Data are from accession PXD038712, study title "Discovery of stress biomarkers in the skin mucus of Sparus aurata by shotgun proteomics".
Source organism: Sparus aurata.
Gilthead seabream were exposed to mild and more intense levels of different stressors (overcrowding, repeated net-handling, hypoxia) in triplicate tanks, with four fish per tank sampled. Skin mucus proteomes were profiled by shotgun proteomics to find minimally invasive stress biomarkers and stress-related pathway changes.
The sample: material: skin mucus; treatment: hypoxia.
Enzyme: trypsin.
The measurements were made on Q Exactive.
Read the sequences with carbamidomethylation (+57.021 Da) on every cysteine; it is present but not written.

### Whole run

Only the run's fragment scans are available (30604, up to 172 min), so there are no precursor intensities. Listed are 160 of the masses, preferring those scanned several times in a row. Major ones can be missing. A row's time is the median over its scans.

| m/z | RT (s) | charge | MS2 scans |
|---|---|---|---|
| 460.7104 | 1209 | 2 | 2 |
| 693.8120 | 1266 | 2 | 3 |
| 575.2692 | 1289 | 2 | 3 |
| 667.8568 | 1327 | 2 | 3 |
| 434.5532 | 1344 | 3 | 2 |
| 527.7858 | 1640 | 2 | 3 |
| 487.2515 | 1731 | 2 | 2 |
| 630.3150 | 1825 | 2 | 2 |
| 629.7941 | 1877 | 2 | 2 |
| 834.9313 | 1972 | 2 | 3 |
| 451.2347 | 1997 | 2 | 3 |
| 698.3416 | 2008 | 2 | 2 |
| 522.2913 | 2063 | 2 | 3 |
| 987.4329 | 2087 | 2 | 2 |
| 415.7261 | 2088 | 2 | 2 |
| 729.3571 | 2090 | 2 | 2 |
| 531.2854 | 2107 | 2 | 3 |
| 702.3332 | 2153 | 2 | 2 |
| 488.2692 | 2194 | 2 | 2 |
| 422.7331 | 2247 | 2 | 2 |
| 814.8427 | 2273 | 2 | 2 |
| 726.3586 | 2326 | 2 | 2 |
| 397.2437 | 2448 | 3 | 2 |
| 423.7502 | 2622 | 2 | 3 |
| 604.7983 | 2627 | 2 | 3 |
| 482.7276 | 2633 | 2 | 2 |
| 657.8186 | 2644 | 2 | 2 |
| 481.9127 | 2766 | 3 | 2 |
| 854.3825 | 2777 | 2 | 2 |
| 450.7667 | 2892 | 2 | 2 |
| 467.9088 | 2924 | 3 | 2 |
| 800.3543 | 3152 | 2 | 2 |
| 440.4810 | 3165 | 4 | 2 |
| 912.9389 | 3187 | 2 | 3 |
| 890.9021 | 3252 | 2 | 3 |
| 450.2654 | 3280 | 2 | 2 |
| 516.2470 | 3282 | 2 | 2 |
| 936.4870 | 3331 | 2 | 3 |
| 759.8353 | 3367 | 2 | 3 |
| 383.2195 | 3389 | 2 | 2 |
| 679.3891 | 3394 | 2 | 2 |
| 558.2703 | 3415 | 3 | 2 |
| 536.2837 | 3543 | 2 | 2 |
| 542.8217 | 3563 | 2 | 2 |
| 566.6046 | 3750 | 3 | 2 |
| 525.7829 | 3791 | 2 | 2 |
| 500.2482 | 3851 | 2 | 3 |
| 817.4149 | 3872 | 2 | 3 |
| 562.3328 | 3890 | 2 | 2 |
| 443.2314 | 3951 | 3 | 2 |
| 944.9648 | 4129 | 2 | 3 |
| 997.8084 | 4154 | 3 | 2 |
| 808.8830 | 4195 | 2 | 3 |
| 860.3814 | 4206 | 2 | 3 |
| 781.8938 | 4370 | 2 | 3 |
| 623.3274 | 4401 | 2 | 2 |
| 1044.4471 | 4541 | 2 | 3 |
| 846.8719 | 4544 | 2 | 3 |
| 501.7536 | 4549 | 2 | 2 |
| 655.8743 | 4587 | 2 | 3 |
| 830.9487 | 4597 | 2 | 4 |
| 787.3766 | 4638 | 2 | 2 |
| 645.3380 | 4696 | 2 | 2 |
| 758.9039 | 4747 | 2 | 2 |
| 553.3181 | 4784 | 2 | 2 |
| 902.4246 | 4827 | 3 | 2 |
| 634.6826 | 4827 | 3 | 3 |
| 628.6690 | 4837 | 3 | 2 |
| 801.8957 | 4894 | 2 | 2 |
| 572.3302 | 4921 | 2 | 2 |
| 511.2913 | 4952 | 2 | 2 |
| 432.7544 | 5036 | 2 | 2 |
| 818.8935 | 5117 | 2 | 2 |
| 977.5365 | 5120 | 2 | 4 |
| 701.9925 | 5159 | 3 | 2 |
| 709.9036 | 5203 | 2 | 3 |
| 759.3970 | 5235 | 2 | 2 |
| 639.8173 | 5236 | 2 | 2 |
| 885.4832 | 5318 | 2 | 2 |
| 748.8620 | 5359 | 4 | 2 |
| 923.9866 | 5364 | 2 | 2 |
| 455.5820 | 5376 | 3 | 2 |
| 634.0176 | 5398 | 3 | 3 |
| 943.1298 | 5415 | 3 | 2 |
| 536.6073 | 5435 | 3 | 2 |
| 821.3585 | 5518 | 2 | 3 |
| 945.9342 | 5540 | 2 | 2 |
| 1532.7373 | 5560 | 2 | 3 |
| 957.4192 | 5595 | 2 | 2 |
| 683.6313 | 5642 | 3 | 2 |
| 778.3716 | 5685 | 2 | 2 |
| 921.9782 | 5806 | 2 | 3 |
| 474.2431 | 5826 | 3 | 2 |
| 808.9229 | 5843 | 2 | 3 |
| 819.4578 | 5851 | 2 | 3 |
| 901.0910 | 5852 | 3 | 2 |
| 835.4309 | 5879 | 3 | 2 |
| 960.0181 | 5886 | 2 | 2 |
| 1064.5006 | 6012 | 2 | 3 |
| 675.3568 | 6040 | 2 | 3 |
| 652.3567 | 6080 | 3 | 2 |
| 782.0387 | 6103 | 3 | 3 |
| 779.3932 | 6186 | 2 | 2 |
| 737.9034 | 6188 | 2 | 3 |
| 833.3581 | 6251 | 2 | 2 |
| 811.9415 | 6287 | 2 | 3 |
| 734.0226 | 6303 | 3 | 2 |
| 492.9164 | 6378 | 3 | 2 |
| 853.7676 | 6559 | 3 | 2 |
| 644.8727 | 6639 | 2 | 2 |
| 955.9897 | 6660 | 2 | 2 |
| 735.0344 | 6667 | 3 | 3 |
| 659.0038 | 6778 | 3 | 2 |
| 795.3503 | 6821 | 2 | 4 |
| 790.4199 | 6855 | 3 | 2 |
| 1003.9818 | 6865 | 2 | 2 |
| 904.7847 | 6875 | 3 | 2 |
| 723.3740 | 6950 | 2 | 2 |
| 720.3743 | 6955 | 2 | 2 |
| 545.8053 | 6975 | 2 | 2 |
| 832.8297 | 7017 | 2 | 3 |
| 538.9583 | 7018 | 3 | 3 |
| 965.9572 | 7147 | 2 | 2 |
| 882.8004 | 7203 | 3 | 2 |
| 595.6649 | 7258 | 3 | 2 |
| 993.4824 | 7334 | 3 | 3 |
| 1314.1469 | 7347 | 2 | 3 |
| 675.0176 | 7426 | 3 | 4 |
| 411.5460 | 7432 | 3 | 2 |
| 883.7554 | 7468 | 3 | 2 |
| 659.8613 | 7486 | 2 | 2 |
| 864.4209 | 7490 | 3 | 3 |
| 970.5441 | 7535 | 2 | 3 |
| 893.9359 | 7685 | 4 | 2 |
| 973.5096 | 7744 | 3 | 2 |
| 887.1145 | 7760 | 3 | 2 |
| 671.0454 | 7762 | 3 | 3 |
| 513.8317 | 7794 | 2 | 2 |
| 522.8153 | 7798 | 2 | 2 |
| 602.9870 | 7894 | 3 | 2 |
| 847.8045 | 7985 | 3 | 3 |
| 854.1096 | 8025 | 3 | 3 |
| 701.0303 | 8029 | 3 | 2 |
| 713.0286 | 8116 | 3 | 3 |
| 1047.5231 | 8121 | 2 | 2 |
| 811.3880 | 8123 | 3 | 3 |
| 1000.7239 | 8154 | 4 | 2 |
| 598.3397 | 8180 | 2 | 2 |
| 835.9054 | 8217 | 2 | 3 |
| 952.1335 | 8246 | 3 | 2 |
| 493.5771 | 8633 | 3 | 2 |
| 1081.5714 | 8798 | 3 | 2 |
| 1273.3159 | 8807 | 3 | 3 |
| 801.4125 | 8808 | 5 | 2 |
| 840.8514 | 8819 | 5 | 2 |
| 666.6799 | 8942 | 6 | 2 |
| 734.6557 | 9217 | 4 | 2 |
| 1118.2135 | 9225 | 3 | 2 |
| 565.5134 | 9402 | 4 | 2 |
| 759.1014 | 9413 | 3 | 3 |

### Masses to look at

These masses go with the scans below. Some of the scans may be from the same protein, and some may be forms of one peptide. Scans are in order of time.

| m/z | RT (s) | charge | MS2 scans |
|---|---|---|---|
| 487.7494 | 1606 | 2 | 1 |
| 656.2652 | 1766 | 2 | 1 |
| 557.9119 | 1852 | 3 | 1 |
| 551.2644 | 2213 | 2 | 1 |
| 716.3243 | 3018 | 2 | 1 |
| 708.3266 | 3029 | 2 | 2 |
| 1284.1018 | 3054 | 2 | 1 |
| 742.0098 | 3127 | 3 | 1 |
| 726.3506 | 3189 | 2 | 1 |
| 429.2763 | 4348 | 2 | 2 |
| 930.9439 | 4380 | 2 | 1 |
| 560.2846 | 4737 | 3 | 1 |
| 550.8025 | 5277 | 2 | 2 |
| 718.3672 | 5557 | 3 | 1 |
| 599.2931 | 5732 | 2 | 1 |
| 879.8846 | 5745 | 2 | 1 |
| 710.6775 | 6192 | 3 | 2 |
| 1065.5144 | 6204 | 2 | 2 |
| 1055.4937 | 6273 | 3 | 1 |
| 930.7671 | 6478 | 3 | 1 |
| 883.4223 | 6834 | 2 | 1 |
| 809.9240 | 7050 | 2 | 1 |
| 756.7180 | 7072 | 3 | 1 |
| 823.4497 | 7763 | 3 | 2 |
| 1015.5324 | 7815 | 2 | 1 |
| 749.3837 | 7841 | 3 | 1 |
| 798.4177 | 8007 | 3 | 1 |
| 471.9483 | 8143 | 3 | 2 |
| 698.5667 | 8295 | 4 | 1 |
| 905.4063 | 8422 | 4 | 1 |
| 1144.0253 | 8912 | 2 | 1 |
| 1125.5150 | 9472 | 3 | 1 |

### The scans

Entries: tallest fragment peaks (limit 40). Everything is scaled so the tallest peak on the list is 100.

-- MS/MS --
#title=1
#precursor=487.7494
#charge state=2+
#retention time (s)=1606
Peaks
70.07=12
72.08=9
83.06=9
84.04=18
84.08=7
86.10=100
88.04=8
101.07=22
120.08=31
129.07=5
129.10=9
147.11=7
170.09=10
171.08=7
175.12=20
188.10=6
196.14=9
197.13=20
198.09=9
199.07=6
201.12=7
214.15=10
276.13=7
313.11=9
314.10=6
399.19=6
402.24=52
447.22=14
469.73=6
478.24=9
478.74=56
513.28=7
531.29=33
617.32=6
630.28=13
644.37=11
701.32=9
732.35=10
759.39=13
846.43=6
Leading candidate: QSDLEGAVR 99%
From: Caveolae associated protein 2a (CAVIN2, A0A671W2Q9)
What each peak is: 86.10 immonium L/I, 478.74 precursor-H2O^2, 402.24 y(4), 531.29 y(5), 101.07 a(1), 175.12 y(1), 84.04 immonium E-H2O, 759.39 y(7), 644.37 y(6), 72.08 immonium V, 313.11 b(3)-H2O, 198.09 b(2)-H2O, 88.04 immonium D, 513.28 y(5)-H2O, 846.43 y(8), 314.10 b(3)-NH3, 199.07 b(2)-NH3, 188.10 a(2), 129.07 internal GA

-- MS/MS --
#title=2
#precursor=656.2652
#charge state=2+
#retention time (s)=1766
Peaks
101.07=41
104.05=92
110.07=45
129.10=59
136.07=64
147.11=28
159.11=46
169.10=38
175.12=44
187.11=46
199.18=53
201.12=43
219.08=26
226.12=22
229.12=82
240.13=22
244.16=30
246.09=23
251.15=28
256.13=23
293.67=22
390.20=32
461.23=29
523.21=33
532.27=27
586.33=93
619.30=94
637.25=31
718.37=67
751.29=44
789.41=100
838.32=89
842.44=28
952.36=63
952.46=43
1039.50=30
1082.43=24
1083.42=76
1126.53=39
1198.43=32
Leading candidate: IDMNSNNGCMR 99%
From: Bifunctional glutamate/proline--tRNA ligase (EPRS1, A0A671YUF6)
What each peak is: 104.05 immonium M, 838.32 y(7), 229.12 b(2), 952.36 y(8), 751.29 y(6), 175.12 y(1), 201.12 a(2), 523.21 y(4), 1198.43 y(10), 637.25 y(5)

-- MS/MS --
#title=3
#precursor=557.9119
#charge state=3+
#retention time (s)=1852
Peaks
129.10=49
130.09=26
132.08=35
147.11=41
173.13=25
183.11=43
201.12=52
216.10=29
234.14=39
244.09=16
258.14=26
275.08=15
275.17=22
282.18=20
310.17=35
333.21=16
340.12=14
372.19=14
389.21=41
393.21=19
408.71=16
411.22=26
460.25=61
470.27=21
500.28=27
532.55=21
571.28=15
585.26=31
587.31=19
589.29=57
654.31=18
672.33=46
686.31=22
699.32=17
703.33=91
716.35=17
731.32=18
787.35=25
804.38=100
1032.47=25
Leading candidate: NCDIHSCISDHVSK 99%
From: POF1B helix-loop-helix domain-containing protein (pof1b, A0A671VT07)
What each peak is: 129.10 y(1)-H2O, 672.33 y(6), 147.11 y(1), 234.14 y(2), 585.26 y(10)^2, 130.09 y(1)-NH3, 1032.47 y(9), 470.27 y(4), 393.21 y(7)^2, 654.31 y(6)-H2O, 699.32 y(12)^2, 333.21 y(3), 275.08 b(2), 340.12 internal SDH

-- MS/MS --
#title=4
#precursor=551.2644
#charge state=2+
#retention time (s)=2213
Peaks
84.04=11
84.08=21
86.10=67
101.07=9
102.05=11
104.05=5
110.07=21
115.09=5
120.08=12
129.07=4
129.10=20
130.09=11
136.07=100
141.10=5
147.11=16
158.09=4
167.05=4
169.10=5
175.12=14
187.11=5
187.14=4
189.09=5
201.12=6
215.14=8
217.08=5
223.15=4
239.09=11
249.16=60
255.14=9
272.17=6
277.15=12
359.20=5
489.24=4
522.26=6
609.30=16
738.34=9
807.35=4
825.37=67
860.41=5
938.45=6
Leading candidate: YLSESYSPR 99%
From: Conserved oligomeric Golgi complex subunit 7 (COG7, A0A671WGS4)
What each peak is: 136.07 immonium Y, 86.10 immonium L/I, 825.37 y(7), 249.16 a(2), 609.30 y(5), 175.12 y(1), 277.15 b(2), 84.04 immonium E-H2O, 102.05 immonium E, 738.34 y(6), 255.14 y(2)-NH3, 938.45 y(8), 522.26 y(4), 272.17 y(2), 201.12 internal LS, 359.20 y(3), 217.08 internal SE, 189.09 internal SE-CO, 158.09 y(1)-NH3, 807.35 y(7)-H2O

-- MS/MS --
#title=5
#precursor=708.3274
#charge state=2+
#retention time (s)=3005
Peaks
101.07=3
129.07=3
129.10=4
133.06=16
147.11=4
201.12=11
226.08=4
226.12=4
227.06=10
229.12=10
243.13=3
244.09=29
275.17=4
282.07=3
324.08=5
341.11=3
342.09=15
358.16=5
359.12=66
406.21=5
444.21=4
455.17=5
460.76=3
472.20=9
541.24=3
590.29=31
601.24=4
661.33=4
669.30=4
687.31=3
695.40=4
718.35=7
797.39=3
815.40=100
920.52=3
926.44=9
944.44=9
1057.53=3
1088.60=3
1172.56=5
Leading candidate: DQDLEPGAPSMGAK 99%
From: Bifunctional glutamate/proline--tRNA ligase (EPRS1, A0A671YUF6)
What each peak is: 815.40 y(9), 359.12 b(3), 590.29 y(6), 244.09 b(2), 342.09 b(3)-NH3, 201.12 y(2)-NH3, 229.12 internal DL, 227.06 b(2)-NH3, 944.44 y(10), 926.44 y(10)-H2O, 472.20 b(4), 718.35 y(8), 1172.56 y(12), 406.21 y(4), 358.16 internal DLE, 455.17 b(4)-NH3, 226.08 b(2)-H2O, 226.12 internal PGA, 444.21 a(4), 661.33 y(7), 275.17 y(3), 129.10 y(1)-H2O, 147.11 y(1), 601.24 b(5), 1057.53 y(11), 541.24 internal PGAPSM, 341.11 b(3)-H2O, 797.39 y(9)-H2O, 101.07 immonium Q, 243.13 internal LE, 129.07 internal GA

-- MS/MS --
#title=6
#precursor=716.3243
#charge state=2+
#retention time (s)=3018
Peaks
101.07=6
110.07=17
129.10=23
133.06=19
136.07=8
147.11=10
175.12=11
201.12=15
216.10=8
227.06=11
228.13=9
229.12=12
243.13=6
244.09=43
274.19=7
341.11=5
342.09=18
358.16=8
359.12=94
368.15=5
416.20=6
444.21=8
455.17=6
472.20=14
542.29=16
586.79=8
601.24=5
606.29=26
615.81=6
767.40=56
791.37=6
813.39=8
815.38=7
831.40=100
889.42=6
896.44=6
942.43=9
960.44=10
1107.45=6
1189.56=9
Relative to scan 5, the neutral mass is about 15.99 Da heavier. Shared peaks include scan 5's b(2), b(3), b(4), b(5) and y(1). Shifted by that mass: that scan's y(6) to 606.29, y(9) to 831.40, y(10) to 960.44.
Leading candidate: DQDLEPGAPSM(ox)GAK 90%
From: Bifunctional glutamate/proline--tRNA ligase (EPRS1, A0A671YUF6)
What each peak is: 831.40 y(9), 359.12 b(3), 767.40 y(9)-CH4SO, 244.09 b(2), 606.29 y(6), 129.10 y(1)-H2O, 342.09 b(3)-NH3, 542.29 y(6)-CH4SO, 201.12 y(2)-NH3, 472.20 b(4), 229.12 internal DL, 227.06 b(2)-NH3, 960.44 y(10), 147.11 y(1), 942.43 y(10)-H2O, 444.21 a(4), 216.10 a(2), 813.39 y(9)-H2O, 358.16 internal DLE, 101.07 immonium Q, 455.17 b(4)-NH3, 243.13 internal LE, 416.20 y(9)^2, 896.44 y(10)-CH4SO, 601.24 b(5), 341.11 b(3)-H2O

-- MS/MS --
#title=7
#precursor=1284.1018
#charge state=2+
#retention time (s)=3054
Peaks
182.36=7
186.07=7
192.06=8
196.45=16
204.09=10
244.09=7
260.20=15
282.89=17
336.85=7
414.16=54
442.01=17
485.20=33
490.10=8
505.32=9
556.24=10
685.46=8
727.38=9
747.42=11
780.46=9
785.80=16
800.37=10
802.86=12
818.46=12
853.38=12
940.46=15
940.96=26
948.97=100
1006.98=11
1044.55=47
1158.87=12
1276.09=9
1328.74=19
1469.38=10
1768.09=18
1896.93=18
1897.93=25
Leading candidate: (ac)-ADQGAADPGNNNNNKPEASEGTIIK 90%
From: Ubiquilin-4 (UBQLN4, A0A671V679)
What each peak is: 948.97 y(18)^2, 414.16 b(4), 1044.55 y(10), 485.20 b(5), 940.96 y(18)-NH3^2 13C, 1897.93 y(18) 13C, 1896.93 y(18), 260.20 y(2), 940.46 y(18)-NH3^2, 818.46 y(8), 747.42 y(7), 556.24 b(6), 244.09 internal DQ

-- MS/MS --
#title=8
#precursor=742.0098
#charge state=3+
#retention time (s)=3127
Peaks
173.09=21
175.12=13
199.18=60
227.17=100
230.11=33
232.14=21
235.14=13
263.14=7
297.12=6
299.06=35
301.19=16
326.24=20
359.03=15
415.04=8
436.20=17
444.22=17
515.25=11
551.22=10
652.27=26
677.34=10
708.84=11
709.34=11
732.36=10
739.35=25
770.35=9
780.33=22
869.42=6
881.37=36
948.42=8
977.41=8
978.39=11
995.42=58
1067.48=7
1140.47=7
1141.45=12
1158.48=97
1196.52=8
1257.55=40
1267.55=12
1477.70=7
Leading candidate: TAGVSDTDPIAEDAQTHAPDGR 99%
From: Epithelial stromal interaction 1 (EPSTI1, A0A671YER0)
What each peak is: 230.11 b(3), 739.35 y(14)^2, 173.09 b(2), 232.14 y(2), 444.22 y(4), 175.12 y(1), 1267.55 y(12), 515.25 y(5), 1196.52 y(11), 948.42 y(18)^2, 1067.48 y(10), 1477.70 y(14)

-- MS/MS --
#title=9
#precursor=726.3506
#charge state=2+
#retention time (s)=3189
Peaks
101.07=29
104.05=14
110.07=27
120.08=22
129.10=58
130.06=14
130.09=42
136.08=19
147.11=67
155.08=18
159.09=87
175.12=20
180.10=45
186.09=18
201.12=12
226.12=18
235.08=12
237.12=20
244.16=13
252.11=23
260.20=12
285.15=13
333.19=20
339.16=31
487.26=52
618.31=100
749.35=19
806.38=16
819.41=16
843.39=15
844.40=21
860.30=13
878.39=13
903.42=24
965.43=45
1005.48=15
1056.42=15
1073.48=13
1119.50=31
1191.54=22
Leading candidate: TDLRDNYSPGWK 90%
From: Bifunctional glutamate/proline--tRNA ligase (EPRS1, A0A671YUF6)
What each peak is: 618.31 y(10)^2, 159.09 immonium W, 147.11 y(1), 129.10 y(1)-H2O, 487.26 y(4), 965.43 b(8), 130.09 y(1)-NH3, 1119.50 b(10), 333.19 y(2), 136.08 immonium Y, 155.08 internal PG, 878.39 b(7)

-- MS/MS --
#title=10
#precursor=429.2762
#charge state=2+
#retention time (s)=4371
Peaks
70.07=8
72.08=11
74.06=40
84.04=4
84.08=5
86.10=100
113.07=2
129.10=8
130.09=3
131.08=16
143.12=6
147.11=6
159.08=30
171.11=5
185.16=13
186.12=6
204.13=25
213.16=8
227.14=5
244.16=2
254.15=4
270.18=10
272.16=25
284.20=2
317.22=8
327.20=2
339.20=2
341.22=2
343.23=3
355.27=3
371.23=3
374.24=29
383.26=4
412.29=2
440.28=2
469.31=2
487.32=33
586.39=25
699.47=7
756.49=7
Leading candidate: ATVVLNIK 80%
From: Protocadherin 7 (PCDH7, A0A671W591), if the peptide is right
What each peak is: 86.10 immonium L/I, 74.06 immonium T, 487.32 y(4), 374.24 y(3), 586.39 y(5), 272.16 b(3), 185.16 internal VL-CO, 72.08 immonium V, 213.16 internal VL, 129.10 y(1)-H2O, 147.11 y(1), 84.08 immonium K-NH3, 254.15 b(3)-H2O, 371.23 b(4), 343.23 y(6)^2, 130.09 y(1)-NH3, 244.16 y(4)^2, 440.28 internal VLNI, 341.22 internal LNI, 327.20 internal VLN, 469.31 y(4)-H2O

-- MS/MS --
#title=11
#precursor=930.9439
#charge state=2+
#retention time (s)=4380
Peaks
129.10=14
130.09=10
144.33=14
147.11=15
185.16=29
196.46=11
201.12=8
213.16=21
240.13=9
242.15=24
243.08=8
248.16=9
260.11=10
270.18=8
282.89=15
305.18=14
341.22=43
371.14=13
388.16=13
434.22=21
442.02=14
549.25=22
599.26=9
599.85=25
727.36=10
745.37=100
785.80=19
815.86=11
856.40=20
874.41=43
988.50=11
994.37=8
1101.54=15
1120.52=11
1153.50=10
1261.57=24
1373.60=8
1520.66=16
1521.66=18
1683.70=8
Leading candidate: VLQMQCNIEPVDEGTK 99%
From: Nuclear receptor-binding protein (NRBP1, A0A671VNB7)
What each peak is: 745.37 y(7), 874.41 y(8), 341.22 b(3), 185.16 a(2), 1261.57 y(11), 242.15 internal LQ, 549.25 y(5), 434.22 y(4), 213.16 b(2), 856.40 y(8)-H2O, 1521.66 y(13) 13C, 1520.66 y(13), 147.11 y(1), 1101.54 y(10), 305.18 y(3), 129.10 y(1)-H2O, 388.16 internal QMQ, 815.86 y(14)-H2O^2, 727.36 y(7)-H2O, 130.09 y(1)-NH3, 260.11 internal QM, 248.16 y(2), 599.26 internal PVDEGT

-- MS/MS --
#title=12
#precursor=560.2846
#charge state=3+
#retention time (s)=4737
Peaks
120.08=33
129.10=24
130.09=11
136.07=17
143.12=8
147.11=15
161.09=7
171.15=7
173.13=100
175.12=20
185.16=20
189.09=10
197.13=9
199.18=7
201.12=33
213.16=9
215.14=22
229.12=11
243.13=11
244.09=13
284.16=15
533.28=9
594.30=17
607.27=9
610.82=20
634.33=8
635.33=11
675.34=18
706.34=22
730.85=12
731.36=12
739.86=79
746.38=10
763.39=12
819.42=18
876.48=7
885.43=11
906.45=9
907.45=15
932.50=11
Leading candidate: SLEELRLEDYQAGR 90%
From: Nuclear pore complex protein Nup98-Nup96 (NUP98, A0A671V005)
What each peak is: 173.13 a(2), 739.86 y(12)^2, 201.12 b(2), 215.14 internal LE-CO, 610.82 y(10)^2, 175.12 y(1), 675.34 y(11)^2, 136.07 immonium Y, 594.30 y(5), 731.36 y(12)-H2O^2 13C, 730.85 y(12)-H2O^2, 243.13 internal LE

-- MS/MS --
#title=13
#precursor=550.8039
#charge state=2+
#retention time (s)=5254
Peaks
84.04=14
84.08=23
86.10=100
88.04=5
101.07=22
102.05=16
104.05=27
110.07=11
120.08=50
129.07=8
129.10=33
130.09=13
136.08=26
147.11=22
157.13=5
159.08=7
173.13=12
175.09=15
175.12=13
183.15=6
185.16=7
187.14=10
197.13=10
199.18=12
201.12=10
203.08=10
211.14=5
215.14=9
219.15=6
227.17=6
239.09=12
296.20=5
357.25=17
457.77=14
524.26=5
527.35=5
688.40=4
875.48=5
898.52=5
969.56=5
Leading candidate: MAEELGLPIK 99%
From: N-acyl-aliphatic-L-amino acid amidohydrolase (ACY1, A0A671YCV1)
What each peak is: 86.10 immonium L/I, 129.10 y(1)-H2O, 104.05 immonium M, 84.08 immonium K-NH3, 147.11 y(1), 357.25 y(3), 102.05 immonium E, 175.09 a(2), 84.04 immonium E-H2O, 130.09 y(1)-NH3, 203.08 b(2), 898.52 y(8), 527.35 y(5), 969.56 y(9)

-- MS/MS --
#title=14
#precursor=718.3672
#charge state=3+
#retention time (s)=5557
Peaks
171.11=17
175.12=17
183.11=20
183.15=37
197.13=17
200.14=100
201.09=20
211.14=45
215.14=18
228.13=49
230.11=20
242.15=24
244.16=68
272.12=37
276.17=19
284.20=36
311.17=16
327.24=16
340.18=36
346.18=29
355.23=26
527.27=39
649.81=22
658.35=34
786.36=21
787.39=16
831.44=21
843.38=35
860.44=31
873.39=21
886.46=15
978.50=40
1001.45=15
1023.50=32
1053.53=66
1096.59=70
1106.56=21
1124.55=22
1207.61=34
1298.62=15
Leading candidate: LGLAINGESPSIQHQFN(deam)GNR 90%
From: Caveolae associated protein 2a (CAVIN2, A0A671W2Q9)
What each peak is: 272.12 internal SPS, 284.20 b(3), 843.38 y(15)^2, 346.18 y(3), 355.23 b(4), 242.15 internal GLA, 649.81 y(11)^2, 786.36 y(14)^2, 873.39 y(7), 171.11 b(2), 175.12 y(1), 327.24 a(4), 1298.62 y(11), 1001.45 y(8)

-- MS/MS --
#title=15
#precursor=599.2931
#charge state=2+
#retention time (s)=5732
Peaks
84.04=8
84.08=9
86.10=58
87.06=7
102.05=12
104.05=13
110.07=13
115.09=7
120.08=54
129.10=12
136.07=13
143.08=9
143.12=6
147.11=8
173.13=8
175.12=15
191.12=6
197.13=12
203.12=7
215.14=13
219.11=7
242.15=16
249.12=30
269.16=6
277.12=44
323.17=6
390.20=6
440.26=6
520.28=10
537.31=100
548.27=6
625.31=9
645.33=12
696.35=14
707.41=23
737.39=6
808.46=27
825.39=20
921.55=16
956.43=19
Leading candidate: AAVMEAMTAFR 99%
From: Delta-aminolevulinic acid dehydratase (ALAD, A0A671XVW2)
What each peak is: 120.08 immonium F, 825.39 y(7), 956.43 y(8), 242.15 b(3), 175.12 y(1), 696.35 y(6), 104.05 immonium M, 102.05 immonium E, 143.08 b(2), 625.31 y(5), 84.04 immonium E-H2O, 115.09 a(2)

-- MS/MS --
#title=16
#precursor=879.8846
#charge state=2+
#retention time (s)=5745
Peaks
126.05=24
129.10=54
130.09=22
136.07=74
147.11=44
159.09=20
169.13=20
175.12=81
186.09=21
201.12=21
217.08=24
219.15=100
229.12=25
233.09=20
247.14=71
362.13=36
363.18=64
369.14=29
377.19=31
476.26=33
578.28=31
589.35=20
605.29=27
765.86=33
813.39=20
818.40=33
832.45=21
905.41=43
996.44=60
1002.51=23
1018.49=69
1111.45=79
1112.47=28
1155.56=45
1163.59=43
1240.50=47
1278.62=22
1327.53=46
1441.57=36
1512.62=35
Leading candidate: VFANSEDSCCLLGMR 99%
From: ATP-dependent 6-phosphofructokinase (PFKP, A0A671Z0U7)
What each peak is: 219.15 a(2), 175.12 y(1), 1111.45 y(9), 247.14 b(2), 363.18 y(3), 996.44 y(8), 1240.50 y(10), 1327.53 y(11), 1441.57 y(12), 1512.62 y(13), 476.26 y(4), 217.08 internal SE, 186.09 internal AN, 589.35 y(5)

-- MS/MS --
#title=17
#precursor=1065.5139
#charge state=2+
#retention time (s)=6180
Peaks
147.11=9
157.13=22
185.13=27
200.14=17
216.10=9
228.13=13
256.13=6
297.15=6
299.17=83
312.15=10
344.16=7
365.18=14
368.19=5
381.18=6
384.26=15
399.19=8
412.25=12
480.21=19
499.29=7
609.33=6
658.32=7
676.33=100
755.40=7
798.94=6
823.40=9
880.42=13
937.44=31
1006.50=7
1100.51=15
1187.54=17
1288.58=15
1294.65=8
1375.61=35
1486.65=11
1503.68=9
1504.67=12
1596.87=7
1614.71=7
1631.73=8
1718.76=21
Leading candidate: AINISQQSTSYGGFPVDSMK 99%
From: Cytoskeletal type II keratin 8 (A0A1S6JYS2)
What each peak is: 676.33 y(6), 299.17 b(3), 1375.61 y(13), 937.44 y(9), 185.13 b(2), 157.13 a(2), 1718.76 y(16), 480.21 y(4), 1187.54 y(11), 200.14 internal IN-CO, 1100.51 y(10), 1288.58 y(12), 384.26 a(4), 365.18 y(3), 228.13 internal IN, 880.42 y(8), 412.25 b(4), 1504.67 y(14) 13C, 1486.65 y(14)-NH3, 312.15 internal PVD, 823.40 y(7), 147.11 y(1), 1503.68 y(14), 216.10 internal SQ, 399.19 internal PVDS, 1631.73 y(15), 1614.71 y(15)-NH3, 344.16 internal SQQ, 658.32 y(6)-H2O, 755.40 b(7), 499.29 b(5), 609.33 b(6)-H2O

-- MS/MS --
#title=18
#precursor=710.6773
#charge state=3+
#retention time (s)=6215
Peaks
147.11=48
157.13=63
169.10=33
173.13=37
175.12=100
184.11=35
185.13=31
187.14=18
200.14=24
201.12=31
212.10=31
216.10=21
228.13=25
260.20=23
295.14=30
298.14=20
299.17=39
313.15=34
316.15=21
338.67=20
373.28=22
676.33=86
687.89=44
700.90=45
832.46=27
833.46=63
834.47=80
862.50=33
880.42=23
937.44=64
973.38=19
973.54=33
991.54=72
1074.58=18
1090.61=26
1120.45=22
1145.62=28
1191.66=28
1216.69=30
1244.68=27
The same neutral mass as scan 17, at another charge. Shared peaks include that scan's b(2), b(3), y(1), y(6), y(8) and y(9).
Leading candidate: AINISQQSTSYGGFPVDSMK 90%
From: Cytoskeletal type II keratin 8 (A0A1S6JYS2)
What each peak is: 676.33 y(6), 937.44 y(9), 157.13 a(2), 147.11 y(1), 299.17 b(3), 185.13 b(2), 880.42 y(8), 338.67 y(6)^2

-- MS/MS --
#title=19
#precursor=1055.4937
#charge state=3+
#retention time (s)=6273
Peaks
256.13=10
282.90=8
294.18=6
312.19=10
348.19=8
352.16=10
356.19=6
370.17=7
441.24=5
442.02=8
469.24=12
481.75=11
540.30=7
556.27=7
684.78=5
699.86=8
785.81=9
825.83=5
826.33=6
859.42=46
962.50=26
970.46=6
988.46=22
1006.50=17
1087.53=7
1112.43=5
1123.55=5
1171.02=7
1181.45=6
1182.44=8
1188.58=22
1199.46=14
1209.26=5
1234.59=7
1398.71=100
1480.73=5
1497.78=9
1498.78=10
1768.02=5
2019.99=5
Leading candidate: QMSGR(cit)SDSDFSPASNVVPITVEPTQNSANK 55%; or Q(deam)MSGRSDSDFSPASNVVPITVEPTQNSANK 30%
The site of the modification is ambiguous.
From: small monomeric GTPase (rab11al, A0A671W8A2)
What each peak is under the best match: 1398.71 y(13), 859.42 y(8), 988.46 y(9), 1188.58 y(11), 1199.46 b(11), 469.24 internal PASNV, 256.13 internal SPA, 312.19 internal PIT, 1498.78 y(14) 13C, 1497.78 y(14), 699.86 y(13)^2, 1182.44 b(11)-H2O 13C, 540.30 internal PITVE, 1087.53 y(10), 370.17 internal PASN, 970.46 y(9)-H2O, 294.18 internal PIT-H2O, 826.33 b(16)-NH3^2 13C, 1181.45 b(11)-H2O, 825.83 b(16)-NH3^2, 1112.43 b(10)

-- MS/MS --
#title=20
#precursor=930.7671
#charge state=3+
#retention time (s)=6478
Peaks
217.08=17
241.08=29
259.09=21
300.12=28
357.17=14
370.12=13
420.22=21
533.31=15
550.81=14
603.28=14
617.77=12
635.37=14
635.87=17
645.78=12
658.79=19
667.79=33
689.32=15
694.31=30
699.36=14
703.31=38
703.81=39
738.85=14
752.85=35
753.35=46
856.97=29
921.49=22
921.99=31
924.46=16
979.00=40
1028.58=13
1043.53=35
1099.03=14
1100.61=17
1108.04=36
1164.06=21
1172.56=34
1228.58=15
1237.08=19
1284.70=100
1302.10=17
Leading candidate: TSEEEEEDESQEVLQRPLEICLK 99%
From: Nuclear pore complex protein Nup98-Nup96 (NUP98, A0A671V005)
What each peak is: 979.00 y(16)^2, 1108.04 y(18)^2, 1043.53 y(17)^2, 1172.56 y(19)^2, 921.99 y(15)^2 13C, 856.97 y(14)^2, 300.12 b(3)-H2O, 921.49 y(15)^2, 1164.06 y(19)-NH3^2, 420.22 y(3), 1237.08 y(20)^2, 635.87 y(10)^2 13C, 533.31 y(4), 357.17 internal QEV, 1099.03 y(18)-H2O^2, 635.37 y(10)^2, 1028.58 y(8)

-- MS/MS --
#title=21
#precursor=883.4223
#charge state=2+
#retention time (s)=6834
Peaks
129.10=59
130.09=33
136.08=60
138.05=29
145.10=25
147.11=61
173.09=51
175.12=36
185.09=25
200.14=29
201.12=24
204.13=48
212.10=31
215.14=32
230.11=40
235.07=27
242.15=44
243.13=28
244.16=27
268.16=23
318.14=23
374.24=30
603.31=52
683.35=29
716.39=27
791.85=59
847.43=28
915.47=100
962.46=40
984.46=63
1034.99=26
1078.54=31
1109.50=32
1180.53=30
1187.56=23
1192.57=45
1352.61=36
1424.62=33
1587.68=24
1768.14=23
Leading candidate: TAIQTAAM(ox)DMLGGDGIGK 99%
From: Hydroxysteroid dehydrogenase-like protein 2 (HSDL2, A0A671W370)
What each peak is: 147.11 y(1), 129.10 y(1)-H2O, 603.31 y(7), 173.09 b(2), 204.13 y(2), 962.46 y(10), 1352.61 y(14), 130.09 y(1)-NH3, 1109.50 y(11), 374.24 y(4), 1180.53 y(12), 847.43 y(9), 716.39 y(8), 145.10 a(2), 268.16 b(3)-H2O, 1187.56 y(13)-CH4SO

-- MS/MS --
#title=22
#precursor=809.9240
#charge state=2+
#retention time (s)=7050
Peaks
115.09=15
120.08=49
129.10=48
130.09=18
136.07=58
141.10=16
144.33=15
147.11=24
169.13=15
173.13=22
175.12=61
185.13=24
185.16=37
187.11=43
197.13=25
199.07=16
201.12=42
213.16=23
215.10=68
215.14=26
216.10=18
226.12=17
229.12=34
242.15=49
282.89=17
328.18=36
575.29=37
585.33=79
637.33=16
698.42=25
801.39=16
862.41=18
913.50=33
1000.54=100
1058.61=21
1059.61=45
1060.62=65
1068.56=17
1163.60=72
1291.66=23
Leading candidate: DVLQYSSQLPELAR 99%
From: Proline, glutamate and leucine rich protein 1 (pelp1, A0A671XEJ1)
What each peak is: 1000.54 y(9), 585.33 y(5), 1163.60 y(10), 215.10 b(2), 175.12 y(1), 136.07 immonium Y, 242.15 internal LQ, 187.11 a(2), 185.16 internal VL-CO, 328.18 b(3), 913.50 y(8), 698.42 y(6), 185.13 internal LA, 1291.66 y(11), 213.16 internal VL, 216.10 internal SQ, 637.33 y(11)-H2O^2

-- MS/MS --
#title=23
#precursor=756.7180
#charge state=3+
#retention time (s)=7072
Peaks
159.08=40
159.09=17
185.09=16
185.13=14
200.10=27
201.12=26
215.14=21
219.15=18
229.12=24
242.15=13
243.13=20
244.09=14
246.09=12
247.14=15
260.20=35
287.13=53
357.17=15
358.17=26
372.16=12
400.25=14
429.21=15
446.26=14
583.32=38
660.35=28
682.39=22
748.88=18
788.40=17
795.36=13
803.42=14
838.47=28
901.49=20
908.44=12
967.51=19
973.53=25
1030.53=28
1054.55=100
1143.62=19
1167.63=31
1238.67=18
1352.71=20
Leading candidate: SAQAALENMNAISEGVVHADLK 99%
From: Nucleolar protein 56 (NOP56, A0A671U415)
What each peak is: 1054.55 y(10), 287.13 b(3), 159.08 b(2), 583.32 y(5), 260.20 y(2), 1167.63 y(11), 838.47 y(8), 200.10 internal AQ, 358.17 b(4), 201.12 internal IS, 229.12 internal DL, 682.39 y(6), 215.14 internal LE-CO, 1352.71 y(13), 243.13 internal LE, 967.51 y(9), 1238.67 y(12), 357.17 internal LEN, 429.21 b(5), 244.09 internal EN, 446.26 y(4), 185.13 internal AL, 246.09 internal NM

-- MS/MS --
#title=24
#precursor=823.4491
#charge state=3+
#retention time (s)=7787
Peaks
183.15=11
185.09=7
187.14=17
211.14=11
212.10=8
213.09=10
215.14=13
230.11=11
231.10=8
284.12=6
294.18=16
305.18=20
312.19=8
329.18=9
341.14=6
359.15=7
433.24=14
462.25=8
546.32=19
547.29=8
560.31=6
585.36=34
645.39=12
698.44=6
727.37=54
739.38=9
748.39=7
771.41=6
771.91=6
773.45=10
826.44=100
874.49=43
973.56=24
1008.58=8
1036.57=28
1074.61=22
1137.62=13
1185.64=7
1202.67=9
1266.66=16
Leading candidate: VALRGDDVPLTEQTVTQVLQSAK 99%
From: Coatomer subunit zeta (COPZ1, A0A671X9N0)
What each peak is: 826.44 b(8), 727.37 b(7), 874.49 y(8), 1036.57 b(10), 973.56 y(9), 1074.61 y(10), 305.18 y(3), 546.32 y(5), 187.14 internal LT-CO, 294.18 internal PLT-H2O, 1266.66 b(12), 433.24 y(4), 215.14 internal LT, 1137.62 b(11), 645.39 y(6), 211.14 internal PL, 183.15 internal PL-CO, 230.11 internal QT, 773.45 y(7), 213.09 internal TE-H2O, 1202.67 y(11), 329.18 internal QTV, 739.38 b(14)-H2O^2, 462.25 b(9)^2, 212.10 internal QT-H2O, 1008.58 a(10), 231.10 internal TE, 312.19 internal PLT, 748.39 b(14)^2, 1185.64 y(11)-NH3, 359.15 internal TEQ, 341.14 internal TEQ-H2O, 560.31 b(11)-H2O^2

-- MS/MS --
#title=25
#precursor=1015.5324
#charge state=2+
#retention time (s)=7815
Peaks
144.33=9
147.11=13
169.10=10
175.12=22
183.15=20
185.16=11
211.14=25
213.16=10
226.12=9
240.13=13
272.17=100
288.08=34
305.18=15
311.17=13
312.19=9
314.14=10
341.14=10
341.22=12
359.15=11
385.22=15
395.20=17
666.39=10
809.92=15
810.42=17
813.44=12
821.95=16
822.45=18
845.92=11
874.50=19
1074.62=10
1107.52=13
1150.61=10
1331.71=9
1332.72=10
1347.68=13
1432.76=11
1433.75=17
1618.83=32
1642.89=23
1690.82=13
Leading candidate: GDDVPLTEQTVTQVLQSAK as its M+1 isotope 90%
From: Coatomer subunit zeta (COPZ1, A0A671X9N0)
What each peak is: 288.08 b(3), 1642.89 y(15), 874.50 y(8), 822.45 y(15)^2 13C, 1433.75 y(13) 13C, 821.95 y(15)^2, 305.18 y(3), 147.11 y(1), 341.22 internal QVL, 813.44 y(15)-NH3^2, 359.15 internal TEQ, 1432.76 y(13), 1332.72 y(12) 13C, 341.14 internal TEQ-H2O, 1074.62 y(10), 312.19 internal PLT, 1331.71 y(12)

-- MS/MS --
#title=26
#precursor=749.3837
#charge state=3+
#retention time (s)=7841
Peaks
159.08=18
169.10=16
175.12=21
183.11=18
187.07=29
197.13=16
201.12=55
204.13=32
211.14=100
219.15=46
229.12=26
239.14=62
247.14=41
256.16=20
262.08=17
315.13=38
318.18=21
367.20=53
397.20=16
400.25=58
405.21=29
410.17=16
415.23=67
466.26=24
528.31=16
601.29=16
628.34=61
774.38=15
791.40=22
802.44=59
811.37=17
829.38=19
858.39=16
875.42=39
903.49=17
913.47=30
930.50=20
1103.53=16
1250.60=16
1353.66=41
Leading candidate: AHEGSVFTLCTLQGGGLLSGGGK 90%
From: EMAP like 3 (EML3, A0A671X4D2)
What each peak is: 802.44 y(10), 204.13 y(2), 913.47 y(11)-NH3, 405.21 y(5), 318.18 y(4), 930.50 y(11), 829.38 b(8), 811.37 b(8)-H2O

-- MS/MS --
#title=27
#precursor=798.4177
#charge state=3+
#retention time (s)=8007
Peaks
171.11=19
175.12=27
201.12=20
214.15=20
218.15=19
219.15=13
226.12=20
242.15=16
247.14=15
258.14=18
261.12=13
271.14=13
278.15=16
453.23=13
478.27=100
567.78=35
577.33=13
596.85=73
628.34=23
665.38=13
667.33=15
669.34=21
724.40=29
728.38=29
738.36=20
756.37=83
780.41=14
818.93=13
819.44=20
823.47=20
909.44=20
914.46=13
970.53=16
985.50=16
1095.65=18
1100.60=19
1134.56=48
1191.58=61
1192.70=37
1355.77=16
Leading candidate: no reliable match

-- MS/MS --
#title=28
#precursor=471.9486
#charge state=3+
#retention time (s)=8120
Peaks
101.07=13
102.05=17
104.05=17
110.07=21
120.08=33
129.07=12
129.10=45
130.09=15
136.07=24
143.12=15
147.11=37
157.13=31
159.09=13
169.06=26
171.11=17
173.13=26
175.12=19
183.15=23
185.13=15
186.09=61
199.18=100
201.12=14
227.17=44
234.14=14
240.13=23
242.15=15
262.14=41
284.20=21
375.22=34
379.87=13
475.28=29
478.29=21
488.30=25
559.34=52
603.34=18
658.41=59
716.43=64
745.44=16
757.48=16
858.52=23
Leading candidate: GQVSAITVVALLDK 99%
From: Caveolae associated protein 2a (CAVIN2, A0A671W2Q9)
What each peak is: 186.09 b(2), 658.41 y(6), 559.34 y(5), 129.10 y(1)-H2O, 262.14 y(2), 147.11 y(1), 375.22 y(3), 169.06 b(2)-NH3, 488.30 y(4), 858.52 y(8), 284.20 internal VAL, 757.48 y(7), 130.09 y(1)-NH3, 101.07 immonium Q

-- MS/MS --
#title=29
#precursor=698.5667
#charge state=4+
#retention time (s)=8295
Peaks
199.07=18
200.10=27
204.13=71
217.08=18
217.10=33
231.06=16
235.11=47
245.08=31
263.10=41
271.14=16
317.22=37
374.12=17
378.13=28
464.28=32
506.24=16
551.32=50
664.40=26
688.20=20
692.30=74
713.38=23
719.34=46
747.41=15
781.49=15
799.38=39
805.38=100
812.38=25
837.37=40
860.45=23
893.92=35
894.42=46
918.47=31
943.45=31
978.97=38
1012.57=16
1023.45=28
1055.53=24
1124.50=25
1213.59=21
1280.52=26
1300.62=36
Leading candidate: FDDEEAQAVYWHSSAHILGEAMER 99%
From: threonine--tRNA ligase (TARS1, A0A671XGP8)
What each peak is: 805.38 y(7), 692.30 y(6), 235.11 a(2), 894.42 y(15)^2 13C, 719.34 y(13)^2, 263.10 b(2), 978.97 y(17)^2, 1300.62 y(12), 893.92 y(15)^2, 245.08 internal DE, 918.47 y(8), 943.45 y(16)^2, 378.13 b(3), 200.10 internal AQ, 812.38 y(14)^2, 1055.53 y(9), 1213.59 y(11), 217.08 internal DE-CO, 374.12 internal DEE, 506.24 y(4), 231.06 internal DD, 271.14 internal AQA

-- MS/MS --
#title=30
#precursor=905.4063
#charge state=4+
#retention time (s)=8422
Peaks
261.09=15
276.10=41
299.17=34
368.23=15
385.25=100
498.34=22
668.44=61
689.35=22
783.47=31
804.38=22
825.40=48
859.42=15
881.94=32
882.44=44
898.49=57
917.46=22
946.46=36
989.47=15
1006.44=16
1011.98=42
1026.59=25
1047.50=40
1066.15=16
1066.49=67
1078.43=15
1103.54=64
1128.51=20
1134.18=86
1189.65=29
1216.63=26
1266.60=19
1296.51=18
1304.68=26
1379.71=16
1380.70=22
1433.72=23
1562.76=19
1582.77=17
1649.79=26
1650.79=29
Leading candidate: SMGFDDAERSEATQAMELSEEDYKDDGLIPLR 99%
From: Thioredoxin-like 1 (TXNL1, A0A671V7N9)
What each peak is: 385.25 y(3), 1134.18 y(30)^3, 668.44 y(6), 898.49 y(8), 825.40 y(14)^2, 882.44 y(15)^2 13C, 1011.98 y(17)^2, 276.10 b(3), 1047.50 y(18)^2, 946.46 y(16)^2, 881.94 y(15)^2, 783.47 y(7), 1650.79 y(14) 13C, 1189.65 y(10), 1649.79 y(14), 1304.68 y(11), 1026.59 y(9), 1433.72 y(12), 498.34 y(4), 1562.76 y(13), 1296.51 b(12), 1066.15 y(28)^3, 368.23 y(3)-NH3, 989.47 y(26)^3, 261.09 internal ME

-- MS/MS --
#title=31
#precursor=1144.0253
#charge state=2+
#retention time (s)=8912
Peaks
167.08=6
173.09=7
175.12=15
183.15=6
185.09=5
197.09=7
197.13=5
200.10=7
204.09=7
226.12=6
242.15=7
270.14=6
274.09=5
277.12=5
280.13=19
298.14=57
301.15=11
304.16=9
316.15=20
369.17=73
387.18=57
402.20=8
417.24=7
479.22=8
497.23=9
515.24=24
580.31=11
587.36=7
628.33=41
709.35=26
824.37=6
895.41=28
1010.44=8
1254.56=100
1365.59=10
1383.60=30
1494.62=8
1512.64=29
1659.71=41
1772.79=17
Leading candidate: (ac)-ATTAQLFEEPFDADEYIER 99%
From: Exocyst complex component 5 (EXOC5, A0A671UQN4)
What each peak is: 1254.56 y(10), 369.17 b(4)-H2O, 298.14 b(3)-H2O, 387.18 b(4), 628.33 b(6), 1659.71 y(13), 1383.60 y(11), 1512.64 y(12), 895.41 y(7), 709.35 y(5), 515.24 b(5), 316.15 b(3), 1772.79 y(14), 175.12 y(1), 580.31 y(4), 301.15 internal TAQ, 1365.59 y(11)-H2O, 304.16 y(2), 497.23 b(5)-H2O, 1010.44 y(8), 402.20 internal TTAQ, 417.24 y(3), 200.10 internal AQ, 197.09 b(2)-H2O, 242.15 internal QL, 173.09 internal TA, 824.37 y(6), 277.12 internal FE

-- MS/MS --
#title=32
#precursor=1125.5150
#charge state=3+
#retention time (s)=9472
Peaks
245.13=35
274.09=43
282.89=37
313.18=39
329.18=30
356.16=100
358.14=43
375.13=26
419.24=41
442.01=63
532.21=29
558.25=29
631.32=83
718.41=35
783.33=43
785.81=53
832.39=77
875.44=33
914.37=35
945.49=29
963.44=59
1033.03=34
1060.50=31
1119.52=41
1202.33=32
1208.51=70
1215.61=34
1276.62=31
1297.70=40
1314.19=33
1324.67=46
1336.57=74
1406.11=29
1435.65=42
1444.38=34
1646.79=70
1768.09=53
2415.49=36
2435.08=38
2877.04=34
Leading candidate: (pyro)-QLMSNPEMLSQIMENPLVQNMMSNPDLMR 90%
From: Ubiquilin-4 (UBQLN4, A0A671V679)
What each peak is: 356.16 b(3), 631.32 y(5), 832.39 y(7), 1336.57 y(11), 1208.51 y(10), 963.44 y(8), 783.33 b(7), 358.14 internal PEM, 1435.65 y(12), 419.24 y(3), 914.37 b(8), 329.18 internal LSQ, 558.25 internal PEMLS, 375.13 internal MEN

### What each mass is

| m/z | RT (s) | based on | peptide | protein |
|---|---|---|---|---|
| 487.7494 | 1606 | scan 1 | QSDLEGAVR | CAVIN2 |
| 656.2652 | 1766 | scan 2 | IDMNSNNGCMR | EPRS1 |
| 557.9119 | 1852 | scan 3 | NCDIHSCISDHVSK | pof1b |
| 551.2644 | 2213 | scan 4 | YLSESYSPR | COG7 |
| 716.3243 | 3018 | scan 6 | DQDLEPGAPSM(ox)GAK | EPRS1 |
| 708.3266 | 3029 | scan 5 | DQDLEPGAPSMGAK | EPRS1 |
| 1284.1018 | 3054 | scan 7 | (ac)-ADQGAADPGNNNNNKPEASEGTIIK | UBQLN4 |
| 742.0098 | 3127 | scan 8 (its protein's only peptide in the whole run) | TAGVSDTDPIAEDAQTHAPDGR | EPSTI1 (rests on one peptide) |
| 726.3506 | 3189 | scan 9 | TDLRDNYSPGWK | EPRS1 |
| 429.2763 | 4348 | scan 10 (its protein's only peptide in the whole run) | ATVVLNIK (uncertain) | PCDH7, if the peptide is right (rests on one peptide) |
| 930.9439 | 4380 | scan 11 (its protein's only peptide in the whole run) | VLQMQCNIEPVDEGTK | NRBP1 (rests on one peptide) |
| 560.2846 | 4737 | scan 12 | SLEELRLEDYQAGR | NUP98 |
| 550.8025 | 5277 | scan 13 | MAEELGLPIK | ACY1 |
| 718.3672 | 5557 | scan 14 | LGLAINGESPSIQHQFN(deam)GNR | CAVIN2 |
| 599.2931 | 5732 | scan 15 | AAVMEAMTAFR | ALAD |
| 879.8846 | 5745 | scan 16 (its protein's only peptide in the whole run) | VFANSEDSCCLLGMR | PFKP (rests on one peptide) |
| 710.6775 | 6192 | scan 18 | AINISQQSTSYGGFPVDSMK | Cytoskeletal type II keratin 8 (A0A1S6JYS2) |
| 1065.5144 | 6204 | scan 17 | AINISQQSTSYGGFPVDSMK | Cytoskeletal type II keratin 8 (A0A1S6JYS2) |
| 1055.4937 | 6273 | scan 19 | QMSGR(cit)SDSDFSPASNVVPITVEPTQNSANK (site uncertain) | rab11al |
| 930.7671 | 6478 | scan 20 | TSEEEEEDESQEVLQRPLEICLK | NUP98 |
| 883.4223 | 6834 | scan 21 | TAIQTAAM(ox)DMLGGDGIGK | HSDL2 |
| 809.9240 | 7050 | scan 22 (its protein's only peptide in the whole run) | DVLQYSSQLPELAR | pelp1 (rests on one peptide) |
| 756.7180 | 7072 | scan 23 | SAQAALENMNAISEGVVHADLK | NOP56 |
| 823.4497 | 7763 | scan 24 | VALRGDDVPLTEQTVTQVLQSAK | COPZ1 |
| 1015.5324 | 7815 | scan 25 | GDDVPLTEQTVTQVLQSAK as its M+1 isotope | COPZ1 |
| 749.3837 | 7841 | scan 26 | AHEGSVFTLCTLQGGGLLSGGGK | EML3 |
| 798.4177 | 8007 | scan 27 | unlabelled | - |
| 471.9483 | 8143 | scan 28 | GQVSAITVVALLDK | CAVIN2 |
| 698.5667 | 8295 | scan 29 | FDDEEAQAVYWHSSAHILGEAMER | TARS1 |
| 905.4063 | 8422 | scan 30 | SMGFDDAERSEATQAMELSEEDYKDDGLIPLR | TXNL1 |
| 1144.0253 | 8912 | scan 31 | (ac)-ATTAQLFEEPFDADEYIER | EXOC5 |
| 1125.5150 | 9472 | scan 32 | (pyro)-QLMSNPEMLSQIMENPLVQNMMSNPDLMR | UBQLN4 |

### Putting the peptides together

- Scans 1, 14 and 28: 3 peptides of Caveolae associated protein 2a (CAVIN2, A0A671W2Q9). These scans cover residues 76-89, 108-116 and 403-422 of its 503 residues.
- Scans 2, 5, 6 and 9: 3 peptides of Bifunctional glutamate/proline--tRNA ligase (EPRS1, A0A671YUF6). These scans cover residues 340-350, 1506-1517 and 1627-1640 of its 1675 residues.
- Scans 7 and 32: 2 peptides of Ubiquilin-4 (UBQLN4, A0A671V679). These scans cover residues 19-43 and 194-222 of its 642 residues.
- Scans 12 and 20: 2 peptides of Nuclear pore complex protein Nup98-Nup96 (NUP98, A0A671V005). These scans cover residues 202-215 and 1221-1243 of its 1836 residues.
- Scans 24 and 25: 2 peptides of Coatomer subunit zeta (COPZ1, A0A671X9N0). These scans cover residues 170-192 of its 201 residues.